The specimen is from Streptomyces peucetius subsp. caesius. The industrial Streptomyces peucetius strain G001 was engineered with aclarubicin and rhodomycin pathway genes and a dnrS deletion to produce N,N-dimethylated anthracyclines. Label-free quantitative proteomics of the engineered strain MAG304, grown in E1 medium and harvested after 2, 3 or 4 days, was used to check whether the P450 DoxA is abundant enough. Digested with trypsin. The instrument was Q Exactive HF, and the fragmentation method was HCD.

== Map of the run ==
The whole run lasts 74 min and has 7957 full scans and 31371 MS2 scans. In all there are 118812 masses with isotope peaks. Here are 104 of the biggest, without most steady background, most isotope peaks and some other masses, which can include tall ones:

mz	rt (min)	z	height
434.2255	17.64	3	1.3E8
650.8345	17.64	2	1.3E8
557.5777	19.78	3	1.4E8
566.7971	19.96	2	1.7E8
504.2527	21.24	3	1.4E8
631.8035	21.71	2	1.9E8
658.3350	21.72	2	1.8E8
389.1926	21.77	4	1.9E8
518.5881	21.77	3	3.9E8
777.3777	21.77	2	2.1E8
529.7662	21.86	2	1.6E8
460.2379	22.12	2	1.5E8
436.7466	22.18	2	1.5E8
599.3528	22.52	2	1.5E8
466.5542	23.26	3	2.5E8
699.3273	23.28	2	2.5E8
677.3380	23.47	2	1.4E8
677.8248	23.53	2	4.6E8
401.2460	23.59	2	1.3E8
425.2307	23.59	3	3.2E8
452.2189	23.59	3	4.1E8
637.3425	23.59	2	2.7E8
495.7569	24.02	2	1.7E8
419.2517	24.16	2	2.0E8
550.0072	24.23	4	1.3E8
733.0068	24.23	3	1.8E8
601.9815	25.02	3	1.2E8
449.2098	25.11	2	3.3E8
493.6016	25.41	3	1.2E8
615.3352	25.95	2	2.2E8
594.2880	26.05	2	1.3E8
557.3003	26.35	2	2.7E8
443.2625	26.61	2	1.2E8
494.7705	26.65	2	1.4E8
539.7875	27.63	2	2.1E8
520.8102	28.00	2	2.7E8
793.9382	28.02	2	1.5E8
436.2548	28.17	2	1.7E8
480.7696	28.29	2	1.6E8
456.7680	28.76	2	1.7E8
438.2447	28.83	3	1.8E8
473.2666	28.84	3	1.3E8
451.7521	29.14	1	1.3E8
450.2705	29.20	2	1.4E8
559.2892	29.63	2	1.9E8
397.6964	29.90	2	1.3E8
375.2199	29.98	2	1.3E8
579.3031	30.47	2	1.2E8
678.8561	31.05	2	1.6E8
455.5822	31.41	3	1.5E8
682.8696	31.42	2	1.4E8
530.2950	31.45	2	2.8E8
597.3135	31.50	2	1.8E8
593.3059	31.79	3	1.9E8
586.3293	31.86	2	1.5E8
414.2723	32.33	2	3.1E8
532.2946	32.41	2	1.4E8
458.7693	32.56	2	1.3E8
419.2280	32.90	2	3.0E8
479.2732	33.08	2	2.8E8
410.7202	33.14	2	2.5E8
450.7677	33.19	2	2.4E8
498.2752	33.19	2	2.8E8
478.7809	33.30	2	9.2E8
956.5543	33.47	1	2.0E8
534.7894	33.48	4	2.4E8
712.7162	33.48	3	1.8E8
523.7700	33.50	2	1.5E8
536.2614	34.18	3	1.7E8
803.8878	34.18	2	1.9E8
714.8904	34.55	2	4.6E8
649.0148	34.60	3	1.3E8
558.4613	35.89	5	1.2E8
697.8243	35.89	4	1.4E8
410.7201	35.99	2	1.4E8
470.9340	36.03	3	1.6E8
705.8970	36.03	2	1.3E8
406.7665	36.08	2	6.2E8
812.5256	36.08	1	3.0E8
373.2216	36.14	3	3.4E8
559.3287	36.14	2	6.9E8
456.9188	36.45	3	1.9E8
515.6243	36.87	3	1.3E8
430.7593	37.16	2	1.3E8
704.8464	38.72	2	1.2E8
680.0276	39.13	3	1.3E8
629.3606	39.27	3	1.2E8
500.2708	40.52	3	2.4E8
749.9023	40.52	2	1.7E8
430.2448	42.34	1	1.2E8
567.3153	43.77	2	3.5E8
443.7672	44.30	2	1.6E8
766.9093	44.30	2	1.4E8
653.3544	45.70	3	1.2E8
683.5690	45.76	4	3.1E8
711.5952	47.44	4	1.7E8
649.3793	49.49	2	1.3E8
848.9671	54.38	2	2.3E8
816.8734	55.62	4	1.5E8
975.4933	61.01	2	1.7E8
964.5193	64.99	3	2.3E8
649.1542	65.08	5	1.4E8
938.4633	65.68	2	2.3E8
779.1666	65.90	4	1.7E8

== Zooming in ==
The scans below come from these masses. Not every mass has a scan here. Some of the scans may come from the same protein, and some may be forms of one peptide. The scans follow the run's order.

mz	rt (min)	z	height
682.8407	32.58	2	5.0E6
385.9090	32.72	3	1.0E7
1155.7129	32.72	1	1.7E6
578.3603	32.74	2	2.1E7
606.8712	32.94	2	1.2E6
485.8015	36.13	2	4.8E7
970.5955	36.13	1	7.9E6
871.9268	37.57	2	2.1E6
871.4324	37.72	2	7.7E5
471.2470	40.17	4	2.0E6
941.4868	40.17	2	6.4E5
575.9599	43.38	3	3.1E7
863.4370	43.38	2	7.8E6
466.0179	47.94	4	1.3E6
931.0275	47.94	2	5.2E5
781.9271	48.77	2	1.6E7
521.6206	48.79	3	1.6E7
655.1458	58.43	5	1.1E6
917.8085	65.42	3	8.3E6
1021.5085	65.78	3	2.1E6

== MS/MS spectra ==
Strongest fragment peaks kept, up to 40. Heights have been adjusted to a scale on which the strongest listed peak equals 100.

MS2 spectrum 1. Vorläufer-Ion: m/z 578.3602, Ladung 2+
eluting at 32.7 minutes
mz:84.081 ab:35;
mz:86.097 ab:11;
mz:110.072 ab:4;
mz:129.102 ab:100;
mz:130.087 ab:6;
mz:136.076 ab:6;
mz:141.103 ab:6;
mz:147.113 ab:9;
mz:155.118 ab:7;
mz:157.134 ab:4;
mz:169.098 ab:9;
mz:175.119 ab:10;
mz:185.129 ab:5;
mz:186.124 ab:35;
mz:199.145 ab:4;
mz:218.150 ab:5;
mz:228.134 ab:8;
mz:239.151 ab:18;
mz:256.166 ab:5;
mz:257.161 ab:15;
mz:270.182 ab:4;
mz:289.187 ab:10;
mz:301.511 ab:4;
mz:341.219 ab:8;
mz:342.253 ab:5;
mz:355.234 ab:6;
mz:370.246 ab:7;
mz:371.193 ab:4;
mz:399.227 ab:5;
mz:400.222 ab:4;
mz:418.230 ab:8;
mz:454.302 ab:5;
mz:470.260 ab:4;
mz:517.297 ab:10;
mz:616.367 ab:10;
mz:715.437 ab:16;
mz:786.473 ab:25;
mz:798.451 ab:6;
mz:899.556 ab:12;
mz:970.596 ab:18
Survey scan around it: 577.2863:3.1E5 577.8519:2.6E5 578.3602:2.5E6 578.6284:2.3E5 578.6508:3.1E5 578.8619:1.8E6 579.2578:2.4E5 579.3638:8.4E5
Match: GKALAVVVEAAK (confidence 99%)
What each peak is:
| m/z | ion |
|---|---|
| 84.08 | imm(K-NH3) |
| 86.10 | imm(L/I) |
| 129.10 | y(1)-H2O |
| 130.09 | y(1)-NH3 |
| 147.11 | y(1) |
| 157.13 | AL-CO internal |
| 169.10 | b(2)-NH3 |
| 185.13 | AL internal |
| 186.12 | b(2) |
| 199.15 | VV internal |
| 218.15 | y(2) |
| 239.15 | b(3)-H2O |
| 256.17 | ALA internal |
| 257.16 | b(3) |
| 270.18 | AVV internal |
| 289.19 | y(3) |
| 342.25 | a(4) |
| 355.23 | ALAV internal |
| 370.25 | b(4) |
| 371.19 | VEAA internal |
| 399.23 | VVEA internal |
| 400.22 | y(4)-H2O |
| 418.23 | y(4) |
| 517.30 | y(5) |
| 616.37 | y(6) |
| 715.44 | y(7) |
| 786.47 | y(8) |
| 899.56 | y(9) |
| 970.60 | y(10) |

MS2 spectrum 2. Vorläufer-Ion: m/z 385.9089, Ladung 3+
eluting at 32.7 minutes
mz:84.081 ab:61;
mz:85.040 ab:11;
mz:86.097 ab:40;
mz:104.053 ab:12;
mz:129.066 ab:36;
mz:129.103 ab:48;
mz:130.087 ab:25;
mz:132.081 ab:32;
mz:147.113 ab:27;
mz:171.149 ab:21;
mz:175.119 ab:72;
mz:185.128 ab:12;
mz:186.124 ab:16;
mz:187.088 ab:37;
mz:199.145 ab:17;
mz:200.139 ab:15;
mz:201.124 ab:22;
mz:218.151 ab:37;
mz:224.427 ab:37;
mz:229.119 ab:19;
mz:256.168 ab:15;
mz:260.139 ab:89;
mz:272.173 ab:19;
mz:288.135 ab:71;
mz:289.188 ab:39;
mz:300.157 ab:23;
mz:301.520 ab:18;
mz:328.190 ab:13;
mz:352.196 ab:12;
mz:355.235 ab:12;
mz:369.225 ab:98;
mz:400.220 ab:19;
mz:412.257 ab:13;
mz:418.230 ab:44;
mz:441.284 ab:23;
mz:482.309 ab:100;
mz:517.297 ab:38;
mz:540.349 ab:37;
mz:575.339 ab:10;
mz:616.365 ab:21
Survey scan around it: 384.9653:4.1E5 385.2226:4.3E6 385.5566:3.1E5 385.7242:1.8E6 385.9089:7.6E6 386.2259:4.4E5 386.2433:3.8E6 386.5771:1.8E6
The same neutral mass as scan 1, in a different charge state and at about the same time. Recurring here: scan 1's b(2), y(1), y(2), y(3), y(4), y(5) and y(6).
Match: GKALAVVVEAAK (confidence 99%)
What each peak is:
| m/z | ion |
|---|---|
| 84.08 | imm(K-NH3) |
| 86.10 | imm(L/I) |
| 129.10 | y(1)-H2O |
| 130.09 | y(1)-NH3 |
| 147.11 | y(1) |
| 186.12 | b(2) |
| 200.14 | y(2)-H2O |
| 201.12 | y(2)-NH3 |
| 218.15 | y(2) |
| 256.17 | ALA internal |
| 289.19 | y(3) |
| 300.16 | VEA internal |
| 355.24 | ALAV internal |
| 400.22 | y(4)-H2O |
| 418.23 | y(4) |
| 441.28 | b(5) |
| 517.30 | y(5) |
| 540.35 | b(6) |
| 616.37 | y(6) |

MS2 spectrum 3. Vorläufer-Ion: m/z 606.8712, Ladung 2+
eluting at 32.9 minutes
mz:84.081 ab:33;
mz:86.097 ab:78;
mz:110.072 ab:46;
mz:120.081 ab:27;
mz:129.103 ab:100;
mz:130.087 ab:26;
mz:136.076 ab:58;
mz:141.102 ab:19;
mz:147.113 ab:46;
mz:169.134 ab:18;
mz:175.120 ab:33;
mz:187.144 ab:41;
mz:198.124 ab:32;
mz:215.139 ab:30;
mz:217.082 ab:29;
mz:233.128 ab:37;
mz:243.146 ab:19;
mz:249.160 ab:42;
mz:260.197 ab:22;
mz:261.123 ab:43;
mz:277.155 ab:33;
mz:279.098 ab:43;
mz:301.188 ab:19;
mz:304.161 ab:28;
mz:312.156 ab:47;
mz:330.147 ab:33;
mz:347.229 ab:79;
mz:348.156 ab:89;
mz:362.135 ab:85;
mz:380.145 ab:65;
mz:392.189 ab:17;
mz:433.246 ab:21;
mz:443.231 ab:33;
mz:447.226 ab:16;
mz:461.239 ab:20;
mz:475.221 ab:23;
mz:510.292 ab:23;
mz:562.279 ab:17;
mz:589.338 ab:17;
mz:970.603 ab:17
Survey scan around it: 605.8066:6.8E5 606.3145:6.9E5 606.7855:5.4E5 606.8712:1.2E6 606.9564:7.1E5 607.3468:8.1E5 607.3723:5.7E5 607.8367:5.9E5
Match: none found

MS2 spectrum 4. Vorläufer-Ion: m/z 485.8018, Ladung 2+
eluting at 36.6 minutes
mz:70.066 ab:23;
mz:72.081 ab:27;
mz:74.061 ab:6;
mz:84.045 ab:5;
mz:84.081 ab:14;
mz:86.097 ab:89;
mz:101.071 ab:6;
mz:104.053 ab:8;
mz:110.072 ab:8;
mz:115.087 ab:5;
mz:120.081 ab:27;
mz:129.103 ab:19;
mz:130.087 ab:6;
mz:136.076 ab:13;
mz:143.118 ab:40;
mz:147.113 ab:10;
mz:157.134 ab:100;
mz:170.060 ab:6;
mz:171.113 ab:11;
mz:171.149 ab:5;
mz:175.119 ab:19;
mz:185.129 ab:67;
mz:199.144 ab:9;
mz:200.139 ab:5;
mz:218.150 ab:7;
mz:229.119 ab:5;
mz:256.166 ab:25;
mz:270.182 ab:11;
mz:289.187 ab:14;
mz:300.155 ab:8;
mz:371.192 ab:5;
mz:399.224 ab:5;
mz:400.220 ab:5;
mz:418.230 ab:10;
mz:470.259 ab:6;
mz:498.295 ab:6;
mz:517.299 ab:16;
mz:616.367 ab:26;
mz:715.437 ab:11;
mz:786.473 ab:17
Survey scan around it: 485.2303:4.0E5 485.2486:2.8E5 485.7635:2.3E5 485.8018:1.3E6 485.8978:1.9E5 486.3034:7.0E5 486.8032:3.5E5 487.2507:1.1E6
Relative to scan 2, the neutral mass is about 185.12 Da lighter. Shared peaks include that scan's y(1), y(2), y(3), y(4), y(5) and y(6). Moved by the same mass: scan 2's b(5) to 256.17 (b(3) here).
Match: ALAVVVEAAK (confidence 99%)
What each peak is:
| m/z | ion |
|---|---|
| 72.08 | imm(V) |
| 84.05 | imm(E-H2O) |
| 84.08 | imm(K-NH3) |
| 86.10 | imm(L/I) |
| 129.10 | y(1)-H2O |
| 130.09 | y(1)-NH3 |
| 143.12 | AV-CO internal |
| 147.11 | y(1) |
| 157.13 | a(2) |
| 171.11 | AV internal |
| 171.15 | VV-CO internal |
| 185.13 | b(2) |
| 199.14 | VV internal |
| 200.14 | y(2)-H2O |
| 218.15 | y(2) |
| 229.12 | VE internal |
| 256.17 | b(3) |
| 270.18 | AVV internal |
| 289.19 | y(3) |
| 300.16 | VEA internal |
| 371.19 | VEAA internal |
| 399.22 | VVEA internal |
| 400.22 | y(4)-H2O |
| 418.23 | y(4) |
| 517.30 | y(5) |
| 616.37 | y(6) |
| 715.44 | y(7) |
| 786.47 | y(8) |

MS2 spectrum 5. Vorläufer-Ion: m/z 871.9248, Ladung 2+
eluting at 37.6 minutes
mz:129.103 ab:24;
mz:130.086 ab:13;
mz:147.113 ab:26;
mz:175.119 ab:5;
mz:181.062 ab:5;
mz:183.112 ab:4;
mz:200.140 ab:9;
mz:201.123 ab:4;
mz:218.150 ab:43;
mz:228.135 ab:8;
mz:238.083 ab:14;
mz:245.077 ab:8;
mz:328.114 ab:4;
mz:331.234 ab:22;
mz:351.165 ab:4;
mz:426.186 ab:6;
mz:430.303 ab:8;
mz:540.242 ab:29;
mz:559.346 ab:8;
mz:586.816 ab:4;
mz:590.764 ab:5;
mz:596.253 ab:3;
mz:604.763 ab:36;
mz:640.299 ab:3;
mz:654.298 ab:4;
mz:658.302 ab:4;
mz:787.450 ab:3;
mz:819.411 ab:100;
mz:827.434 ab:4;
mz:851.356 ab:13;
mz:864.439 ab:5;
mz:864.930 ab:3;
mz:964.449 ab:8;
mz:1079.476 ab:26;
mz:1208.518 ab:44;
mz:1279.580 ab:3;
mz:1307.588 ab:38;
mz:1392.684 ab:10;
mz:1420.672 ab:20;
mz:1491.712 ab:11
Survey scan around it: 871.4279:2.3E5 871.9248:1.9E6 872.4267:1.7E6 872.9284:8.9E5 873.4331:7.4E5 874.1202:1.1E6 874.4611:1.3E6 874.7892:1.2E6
Match: none found

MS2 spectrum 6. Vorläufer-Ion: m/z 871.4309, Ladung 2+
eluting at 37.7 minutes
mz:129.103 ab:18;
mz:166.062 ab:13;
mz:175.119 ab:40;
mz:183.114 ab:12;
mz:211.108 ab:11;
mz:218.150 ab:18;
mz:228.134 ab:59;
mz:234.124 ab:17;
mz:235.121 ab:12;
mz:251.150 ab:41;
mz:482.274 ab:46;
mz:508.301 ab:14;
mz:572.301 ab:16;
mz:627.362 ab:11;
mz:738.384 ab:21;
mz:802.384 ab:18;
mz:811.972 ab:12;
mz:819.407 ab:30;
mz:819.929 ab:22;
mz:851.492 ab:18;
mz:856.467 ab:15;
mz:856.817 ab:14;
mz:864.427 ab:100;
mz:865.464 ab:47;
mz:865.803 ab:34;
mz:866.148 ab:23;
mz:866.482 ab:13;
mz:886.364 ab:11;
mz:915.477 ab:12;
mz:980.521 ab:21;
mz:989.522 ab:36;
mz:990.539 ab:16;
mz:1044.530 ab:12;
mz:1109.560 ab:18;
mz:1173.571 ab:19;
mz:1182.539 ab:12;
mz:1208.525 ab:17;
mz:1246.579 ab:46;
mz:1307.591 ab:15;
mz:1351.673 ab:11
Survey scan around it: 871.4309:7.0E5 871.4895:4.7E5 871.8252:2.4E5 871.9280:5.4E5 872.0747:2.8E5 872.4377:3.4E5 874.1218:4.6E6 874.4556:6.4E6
Match: LNVNQEELTEHLM(+15.99)R (confidence 99%)
What each peak is:
| m/z | ion |
|---|---|
| 175.12 | y(1) |
| 211.11 | b(2)-NH3 |
| 228.13 | b(2) |
| 508.30 | y(4)-CH4SO |
| 572.30 | y(4) |
| 802.38 | y(6) |
| 915.48 | y(7) |
| 980.52 | y(8)-CH4SO |
| 1044.53 | y(8) |
| 1109.56 | y(9)-CH4SO |
| 1173.57 | y(9) |
| 1351.67 | y(11)-CH4SO |

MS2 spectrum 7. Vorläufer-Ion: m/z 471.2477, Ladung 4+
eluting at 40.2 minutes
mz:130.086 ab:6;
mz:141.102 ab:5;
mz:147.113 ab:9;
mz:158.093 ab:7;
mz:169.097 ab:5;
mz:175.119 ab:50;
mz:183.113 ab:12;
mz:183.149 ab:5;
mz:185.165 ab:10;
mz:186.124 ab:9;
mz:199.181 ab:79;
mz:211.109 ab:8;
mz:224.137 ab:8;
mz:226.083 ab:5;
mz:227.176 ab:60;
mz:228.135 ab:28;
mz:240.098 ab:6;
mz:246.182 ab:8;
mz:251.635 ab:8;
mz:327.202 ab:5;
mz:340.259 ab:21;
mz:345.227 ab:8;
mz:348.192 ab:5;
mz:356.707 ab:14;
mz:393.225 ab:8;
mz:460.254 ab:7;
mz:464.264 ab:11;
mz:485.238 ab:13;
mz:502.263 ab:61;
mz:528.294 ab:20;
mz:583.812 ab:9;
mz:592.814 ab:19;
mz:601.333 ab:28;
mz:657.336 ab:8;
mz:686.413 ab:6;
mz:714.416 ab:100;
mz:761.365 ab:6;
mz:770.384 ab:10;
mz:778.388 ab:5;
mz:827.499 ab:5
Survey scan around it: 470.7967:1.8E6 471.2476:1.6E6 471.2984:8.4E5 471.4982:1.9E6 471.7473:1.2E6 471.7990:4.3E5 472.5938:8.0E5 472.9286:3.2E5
Match: LNVNQEELTEHLMRR (confidence 99%)
What each peak is:
| m/z | ion |
|---|---|
| 158.09 | y(1)-NH3 |
| 175.12 | y(1) |
| 211.11 | b(2)-NH3 |
| 228.14 | b(2) |
| 327.20 | b(3) |
| 348.19 | y(5)-NH3++ |
| 356.71 | y(5)++ |
| 528.29 | y(8)++ |
| 583.81 | y(9)-H2O++ |
| 592.81 | y(9)++ |
| 657.34 | y(10)++ |
| 778.39 | y(12)++ |
Probable co-eluting peptide: IILVPTER, charge 2, m/z 470.80; its peaks: b(2) 227.18, b(3) 340.26, y(4) 502.26, y(5) 601.33, y(6) 714.42, y(7) 827.50

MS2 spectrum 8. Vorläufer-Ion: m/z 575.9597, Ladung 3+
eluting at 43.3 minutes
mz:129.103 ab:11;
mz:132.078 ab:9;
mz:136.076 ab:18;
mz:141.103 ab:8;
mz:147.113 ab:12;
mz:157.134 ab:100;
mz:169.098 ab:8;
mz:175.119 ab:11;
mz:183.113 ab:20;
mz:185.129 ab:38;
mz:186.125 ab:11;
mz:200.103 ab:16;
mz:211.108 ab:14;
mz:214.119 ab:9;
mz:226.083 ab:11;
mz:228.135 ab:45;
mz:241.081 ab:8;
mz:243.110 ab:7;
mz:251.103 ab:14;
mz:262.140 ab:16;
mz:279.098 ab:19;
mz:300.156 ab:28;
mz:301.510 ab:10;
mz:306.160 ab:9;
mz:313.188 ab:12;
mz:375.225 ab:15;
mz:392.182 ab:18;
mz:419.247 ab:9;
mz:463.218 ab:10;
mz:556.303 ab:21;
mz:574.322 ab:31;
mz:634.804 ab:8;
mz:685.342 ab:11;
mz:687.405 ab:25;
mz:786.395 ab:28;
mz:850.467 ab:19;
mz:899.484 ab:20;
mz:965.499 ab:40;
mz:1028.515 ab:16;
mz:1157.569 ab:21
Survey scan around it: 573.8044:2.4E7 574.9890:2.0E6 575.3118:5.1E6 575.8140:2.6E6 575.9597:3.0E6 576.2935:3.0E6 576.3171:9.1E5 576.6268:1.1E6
Compared with scan 6, this peptide measures about 15.99 Da lighter. Recurring here: scan 6's b(2) and y(1). Moved by the same mass: scan 6's y(4) to 556.30, y(6) to 786.40, y(7) to 899.48, y(9) to 1157.57.
Match: LNVNQEELTEHLMR (confidence 99%)
What each peak is:
| m/z | ion |
|---|---|
| 175.12 | y(1) |
| 211.11 | b(2)-NH3 |
| 228.14 | b(2) |
| 306.16 | y(2) |
| 419.25 | y(3) |
| 556.30 | y(4) |
| 634.80 | y(10)-NH3++ |
| 685.34 | y(5) |
| 786.40 | y(6) |
| 899.48 | y(7) |
| 1028.52 | y(8) |
| 1157.57 | y(9) |

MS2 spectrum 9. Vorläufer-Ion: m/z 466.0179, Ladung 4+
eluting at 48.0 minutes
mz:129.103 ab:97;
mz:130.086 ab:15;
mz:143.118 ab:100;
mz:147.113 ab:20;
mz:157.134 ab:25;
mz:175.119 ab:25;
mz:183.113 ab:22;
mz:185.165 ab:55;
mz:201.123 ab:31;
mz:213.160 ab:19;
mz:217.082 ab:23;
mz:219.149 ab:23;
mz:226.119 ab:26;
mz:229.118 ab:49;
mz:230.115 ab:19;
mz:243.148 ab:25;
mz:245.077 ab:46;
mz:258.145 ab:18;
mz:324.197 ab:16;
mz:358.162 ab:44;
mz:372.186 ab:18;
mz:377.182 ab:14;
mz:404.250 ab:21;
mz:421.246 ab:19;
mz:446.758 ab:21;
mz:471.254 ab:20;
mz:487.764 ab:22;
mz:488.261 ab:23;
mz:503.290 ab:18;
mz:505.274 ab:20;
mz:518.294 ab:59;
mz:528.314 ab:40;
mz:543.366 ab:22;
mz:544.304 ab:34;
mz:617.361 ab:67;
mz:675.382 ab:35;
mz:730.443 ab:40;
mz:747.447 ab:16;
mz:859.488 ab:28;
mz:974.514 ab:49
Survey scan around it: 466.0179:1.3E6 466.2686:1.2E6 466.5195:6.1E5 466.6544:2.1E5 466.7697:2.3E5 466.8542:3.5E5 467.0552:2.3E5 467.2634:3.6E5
Match: GIKTQFVLDELVNKEK (confidence 99%)
What each peak is:
| m/z | ion |
|---|---|
| 129.10 | y(1)-H2O |
| 130.09 | y(1)-NH3 |
| 143.12 | a(2) |
| 147.11 | y(1) |
| 185.17 | VL-CO internal |
| 201.12 | LD-CO internal |
| 213.16 | VL internal |
| 217.08 | DE-CO internal |
| 229.12 | LD internal |
| 230.12 | TQ internal |
| 243.15 | NK internal |
| 245.08 | DE internal |
| 258.15 | y(2)-H2O |
| 358.16 | LDE internal |
| 372.19 | NKE internal |
| 377.18 | TQF internal |
| 404.25 | y(3) |
| 421.25 | y(7)-H2O++ |
| 471.25 | VNKE internal |
| 487.76 | y(8)++ |
| 488.26 | y(8)++ isotope |
| 505.27 | KTQF internal |
| 518.29 | y(4) |
| 528.31 | b(5) |
| 544.30 | y(9)++ |
| 617.36 | y(5) |
| 675.38 | b(6) |
| 730.44 | y(6) |
| 859.49 | y(7) |
| 974.51 | y(8) |

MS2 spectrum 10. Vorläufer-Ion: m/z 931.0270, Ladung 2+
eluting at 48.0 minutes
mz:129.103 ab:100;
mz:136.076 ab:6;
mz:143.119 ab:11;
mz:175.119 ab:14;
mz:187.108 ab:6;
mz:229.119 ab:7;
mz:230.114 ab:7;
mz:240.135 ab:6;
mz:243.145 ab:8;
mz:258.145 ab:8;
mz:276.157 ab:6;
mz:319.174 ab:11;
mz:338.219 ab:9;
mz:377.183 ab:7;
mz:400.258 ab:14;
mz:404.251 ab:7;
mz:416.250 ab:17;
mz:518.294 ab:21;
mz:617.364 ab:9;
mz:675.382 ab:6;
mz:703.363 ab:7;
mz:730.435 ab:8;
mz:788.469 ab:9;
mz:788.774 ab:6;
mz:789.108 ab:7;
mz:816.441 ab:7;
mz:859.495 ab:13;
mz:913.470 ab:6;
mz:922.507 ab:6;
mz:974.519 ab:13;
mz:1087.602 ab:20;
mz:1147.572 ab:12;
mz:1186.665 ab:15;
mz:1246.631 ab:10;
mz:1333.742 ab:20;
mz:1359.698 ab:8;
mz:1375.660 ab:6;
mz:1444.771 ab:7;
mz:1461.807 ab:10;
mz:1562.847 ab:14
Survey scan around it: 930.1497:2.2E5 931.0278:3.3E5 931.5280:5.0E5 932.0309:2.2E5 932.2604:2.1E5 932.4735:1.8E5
Same neutral mass as scan 9, at another charge and at about the same time. Recurring here: scan 9's b(6), y(3), y(4), y(5), y(7) and y(8).
Match: GIKTQFVLDELVNKEK (confidence 99%)
What each peak is:
| m/z | ion |
|---|---|
| 129.10 | y(1)-H2O |
| 143.12 | a(2) |
| 229.12 | LD internal |
| 230.11 | TQ internal |
| 243.15 | NK internal |
| 258.15 | y(2)-H2O |
| 276.16 | y(2) |
| 377.18 | TQF internal |
| 400.26 | b(4) |
| 404.25 | y(3) |
| 518.29 | y(4) |
| 617.36 | y(5) |
| 675.38 | b(6) |
| 859.50 | y(7) |
| 922.51 | parent-NH3++ |
| 974.52 | y(8) |
| 1087.60 | y(9) |
| 1186.67 | y(10) |
| 1333.74 | y(11) |
| 1444.77 | y(12)-NH3 |
| 1461.81 | y(12) |
| 1562.85 | y(13) |

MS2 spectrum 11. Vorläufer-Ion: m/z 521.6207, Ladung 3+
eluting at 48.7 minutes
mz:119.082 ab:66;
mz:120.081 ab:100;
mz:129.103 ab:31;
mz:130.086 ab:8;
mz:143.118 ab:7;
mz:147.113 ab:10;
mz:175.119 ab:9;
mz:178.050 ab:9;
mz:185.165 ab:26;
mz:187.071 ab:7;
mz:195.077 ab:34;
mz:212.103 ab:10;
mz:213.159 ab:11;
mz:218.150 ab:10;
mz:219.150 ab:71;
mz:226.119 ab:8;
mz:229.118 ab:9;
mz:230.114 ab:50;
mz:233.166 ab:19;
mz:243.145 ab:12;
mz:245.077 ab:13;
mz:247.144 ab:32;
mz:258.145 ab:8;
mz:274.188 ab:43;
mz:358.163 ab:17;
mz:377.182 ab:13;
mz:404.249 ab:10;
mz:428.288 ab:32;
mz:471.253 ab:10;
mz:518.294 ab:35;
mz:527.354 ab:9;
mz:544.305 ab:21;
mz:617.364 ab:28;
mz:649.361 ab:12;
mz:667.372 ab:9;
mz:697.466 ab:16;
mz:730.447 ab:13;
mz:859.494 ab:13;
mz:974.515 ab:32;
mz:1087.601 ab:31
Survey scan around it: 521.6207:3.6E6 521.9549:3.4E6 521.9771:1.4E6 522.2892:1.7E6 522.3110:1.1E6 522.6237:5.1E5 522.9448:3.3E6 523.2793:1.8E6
Compared with scan 10, the neutral mass is about 298.20 Da lighter. Recurring here: scan 10's y(3), y(4), y(5), y(7), y(8) and y(9). Shifted by that mass: that scan's b(6) to 377.18 (b(3) here).
Match: TQFVLDELVNKEK (confidence 99%)
What each peak is:
| m/z | ion |
|---|---|
| 120.08 | imm(F) |
| 129.10 | y(1)-H2O |
| 130.09 | y(1)-NH3 |
| 147.11 | y(1) |
| 185.17 | VL-CO internal |
| 212.10 | b(2)-H2O |
| 213.16 | VL internal |
| 219.15 | FV-CO internal |
| 229.12 | LD internal |
| 230.11 | b(2) |
| 243.15 | NK internal |
| 245.08 | DE internal |
| 247.14 | FV internal |
| 258.15 | y(2)-H2O |
| 358.16 | LDE internal |
| 377.18 | b(3) |
| 404.25 | y(3) |
| 471.25 | VNKE internal |
| 518.29 | y(4) |
| 544.31 | y(9)++ |
| 617.36 | y(5) |
| 667.37 | y(11)++ |
| 730.45 | y(6) |
| 859.49 | y(7) |
| 974.52 | y(8) |
| 1087.60 | y(9) |

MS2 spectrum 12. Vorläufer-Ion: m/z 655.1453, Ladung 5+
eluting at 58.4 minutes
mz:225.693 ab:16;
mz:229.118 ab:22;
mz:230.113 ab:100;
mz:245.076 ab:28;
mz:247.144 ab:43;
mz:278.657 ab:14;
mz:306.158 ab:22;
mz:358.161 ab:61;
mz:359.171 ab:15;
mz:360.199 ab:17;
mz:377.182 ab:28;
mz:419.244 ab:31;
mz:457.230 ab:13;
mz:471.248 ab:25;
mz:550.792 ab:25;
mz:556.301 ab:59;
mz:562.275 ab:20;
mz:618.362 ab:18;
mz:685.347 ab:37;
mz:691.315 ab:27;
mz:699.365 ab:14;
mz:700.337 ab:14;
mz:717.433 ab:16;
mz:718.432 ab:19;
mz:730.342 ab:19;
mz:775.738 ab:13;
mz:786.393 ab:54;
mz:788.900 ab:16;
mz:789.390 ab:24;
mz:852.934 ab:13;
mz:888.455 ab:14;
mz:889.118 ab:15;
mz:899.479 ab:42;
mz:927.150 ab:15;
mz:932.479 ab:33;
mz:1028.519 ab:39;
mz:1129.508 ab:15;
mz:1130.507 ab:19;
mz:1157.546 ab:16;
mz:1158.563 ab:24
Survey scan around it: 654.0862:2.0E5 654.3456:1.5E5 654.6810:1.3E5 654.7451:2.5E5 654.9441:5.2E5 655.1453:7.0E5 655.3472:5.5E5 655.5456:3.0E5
Match: TQFVLDELVNKEKLNVNQEELTEHLMR as its M+2 isotope (confidence 85%); or something else (confidence 15%)
What each peak is:
| m/z | ion |
|---|---|
| 229.12 | y(5)+++ |
| 230.11 | b(2) |
| 245.08 | DE internal |
| 247.14 | FV internal |
| 278.66 | y(4)++ |
| 306.16 | y(2) |
| 358.16 | LDE internal |
| 359.17 | b(3)-H2O |
| 377.18 | b(3) |
| 419.24 | y(3) |
| 457.23 | VLDE internal |
| 471.25 | LDEL internal |
| 556.30 | y(4) |
| 685.35 | y(5) |
| 700.34 | y(11)++ |
| 786.39 | y(6) |
| 899.48 | y(7) |
| 1028.52 | y(8) |
| 1157.55 | y(9) |

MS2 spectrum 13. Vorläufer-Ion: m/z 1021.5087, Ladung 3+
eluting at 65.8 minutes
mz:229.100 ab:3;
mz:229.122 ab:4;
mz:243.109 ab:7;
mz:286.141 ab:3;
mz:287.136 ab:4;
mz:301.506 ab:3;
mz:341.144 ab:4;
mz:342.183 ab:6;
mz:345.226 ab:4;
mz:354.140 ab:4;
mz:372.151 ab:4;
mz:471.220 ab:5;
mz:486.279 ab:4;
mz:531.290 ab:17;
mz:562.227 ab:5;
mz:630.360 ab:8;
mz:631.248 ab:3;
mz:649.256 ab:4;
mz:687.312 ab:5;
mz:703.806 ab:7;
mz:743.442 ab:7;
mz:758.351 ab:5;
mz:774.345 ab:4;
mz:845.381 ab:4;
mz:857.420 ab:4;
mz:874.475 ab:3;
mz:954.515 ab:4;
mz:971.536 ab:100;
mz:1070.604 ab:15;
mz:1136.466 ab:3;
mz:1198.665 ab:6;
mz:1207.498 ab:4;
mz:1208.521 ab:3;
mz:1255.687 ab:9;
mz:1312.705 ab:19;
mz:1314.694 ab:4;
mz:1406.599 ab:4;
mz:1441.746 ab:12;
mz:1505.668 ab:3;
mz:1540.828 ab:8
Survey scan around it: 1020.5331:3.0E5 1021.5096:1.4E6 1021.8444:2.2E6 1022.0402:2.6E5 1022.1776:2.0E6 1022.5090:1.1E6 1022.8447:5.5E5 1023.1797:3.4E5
Match: AQSSGMSP(+15.99)DQFAQAVVEGGQVPMLVGEVAR as its M+1 isotope (confidence 60%); or AQSSGM(+15.99)SPDQFAQAVVEGGQVPMLVGEVAR as its M+1 isotope (confidence 30%)
Too few site-determining ions to place the modification firmly.
What each peak is for the first candidate:
| m/z | ion |
|---|---|
| 229.10 | PM internal |
| 229.12 | y(4)-NH3++ |
| 243.11 | GGQ internal |
| 286.14 | VEG internal |
| 287.14 | b(3) |
| 342.18 | PML internal |
| 345.23 | y(3) |
| 372.15 | EGGQ internal |
| 531.29 | y(5) |
| 562.23 | b(6) |
| 630.36 | y(6) |
| 631.25 | b(7)-H2O |
| 649.26 | b(7) |
| 743.44 | y(7) |
| 874.48 | y(8) |
| 954.52 | y(9)-NH3 |
| 971.54 | y(9) |
| 1070.60 | y(10) |
| 1198.67 | y(11) |
| 1255.69 | y(12) |
| 1312.71 | y(13) |
| 1441.75 | y(14) |
| 1540.83 | y(15) |

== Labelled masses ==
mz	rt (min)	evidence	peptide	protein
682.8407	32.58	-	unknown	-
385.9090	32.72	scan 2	GKALAVVVEAAK	tig
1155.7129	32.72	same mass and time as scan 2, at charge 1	GKALAVVVEAAK	tig
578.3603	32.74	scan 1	GKALAVVVEAAK	tig
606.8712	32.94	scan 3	unknown	-
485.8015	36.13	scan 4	ALAVVVEAAK	tig
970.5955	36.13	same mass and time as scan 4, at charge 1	ALAVVVEAAK	tig
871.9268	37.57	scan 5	unknown	-
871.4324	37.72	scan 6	LNVNQEELTEHLM(+15.99)R	tig
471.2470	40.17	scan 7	LNVNQEELTEHLMRR	tig
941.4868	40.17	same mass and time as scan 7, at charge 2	LNVNQEELTEHLMRR	tig
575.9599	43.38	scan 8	LNVNQEELTEHLMR	tig
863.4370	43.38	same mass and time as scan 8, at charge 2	LNVNQEELTEHLMR	tig
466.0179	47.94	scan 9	GIKTQFVLDELVNKEK	tig
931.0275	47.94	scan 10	GIKTQFVLDELVNKEK	tig
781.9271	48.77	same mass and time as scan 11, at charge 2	TQFVLDELVNKEK	tig
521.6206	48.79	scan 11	TQFVLDELVNKEK	tig
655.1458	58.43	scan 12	TQFVLDELVNKEKLNVNQEELTEHLMR as its M+2 isotope	tig
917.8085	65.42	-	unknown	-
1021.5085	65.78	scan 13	AQSSGMSP(+15.99)DQFAQAVVEGGQVPMLVGEVAR as its M+1 isotope (site uncertain)	tig

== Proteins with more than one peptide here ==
- Scans 1, 2, 4, 6, 7, 8, 9, 10, 11, 12 and 13: 8 peptides of Trigger factor (tig, A0ABY6I559). These scans cover residues 351-423 of its 462 residues.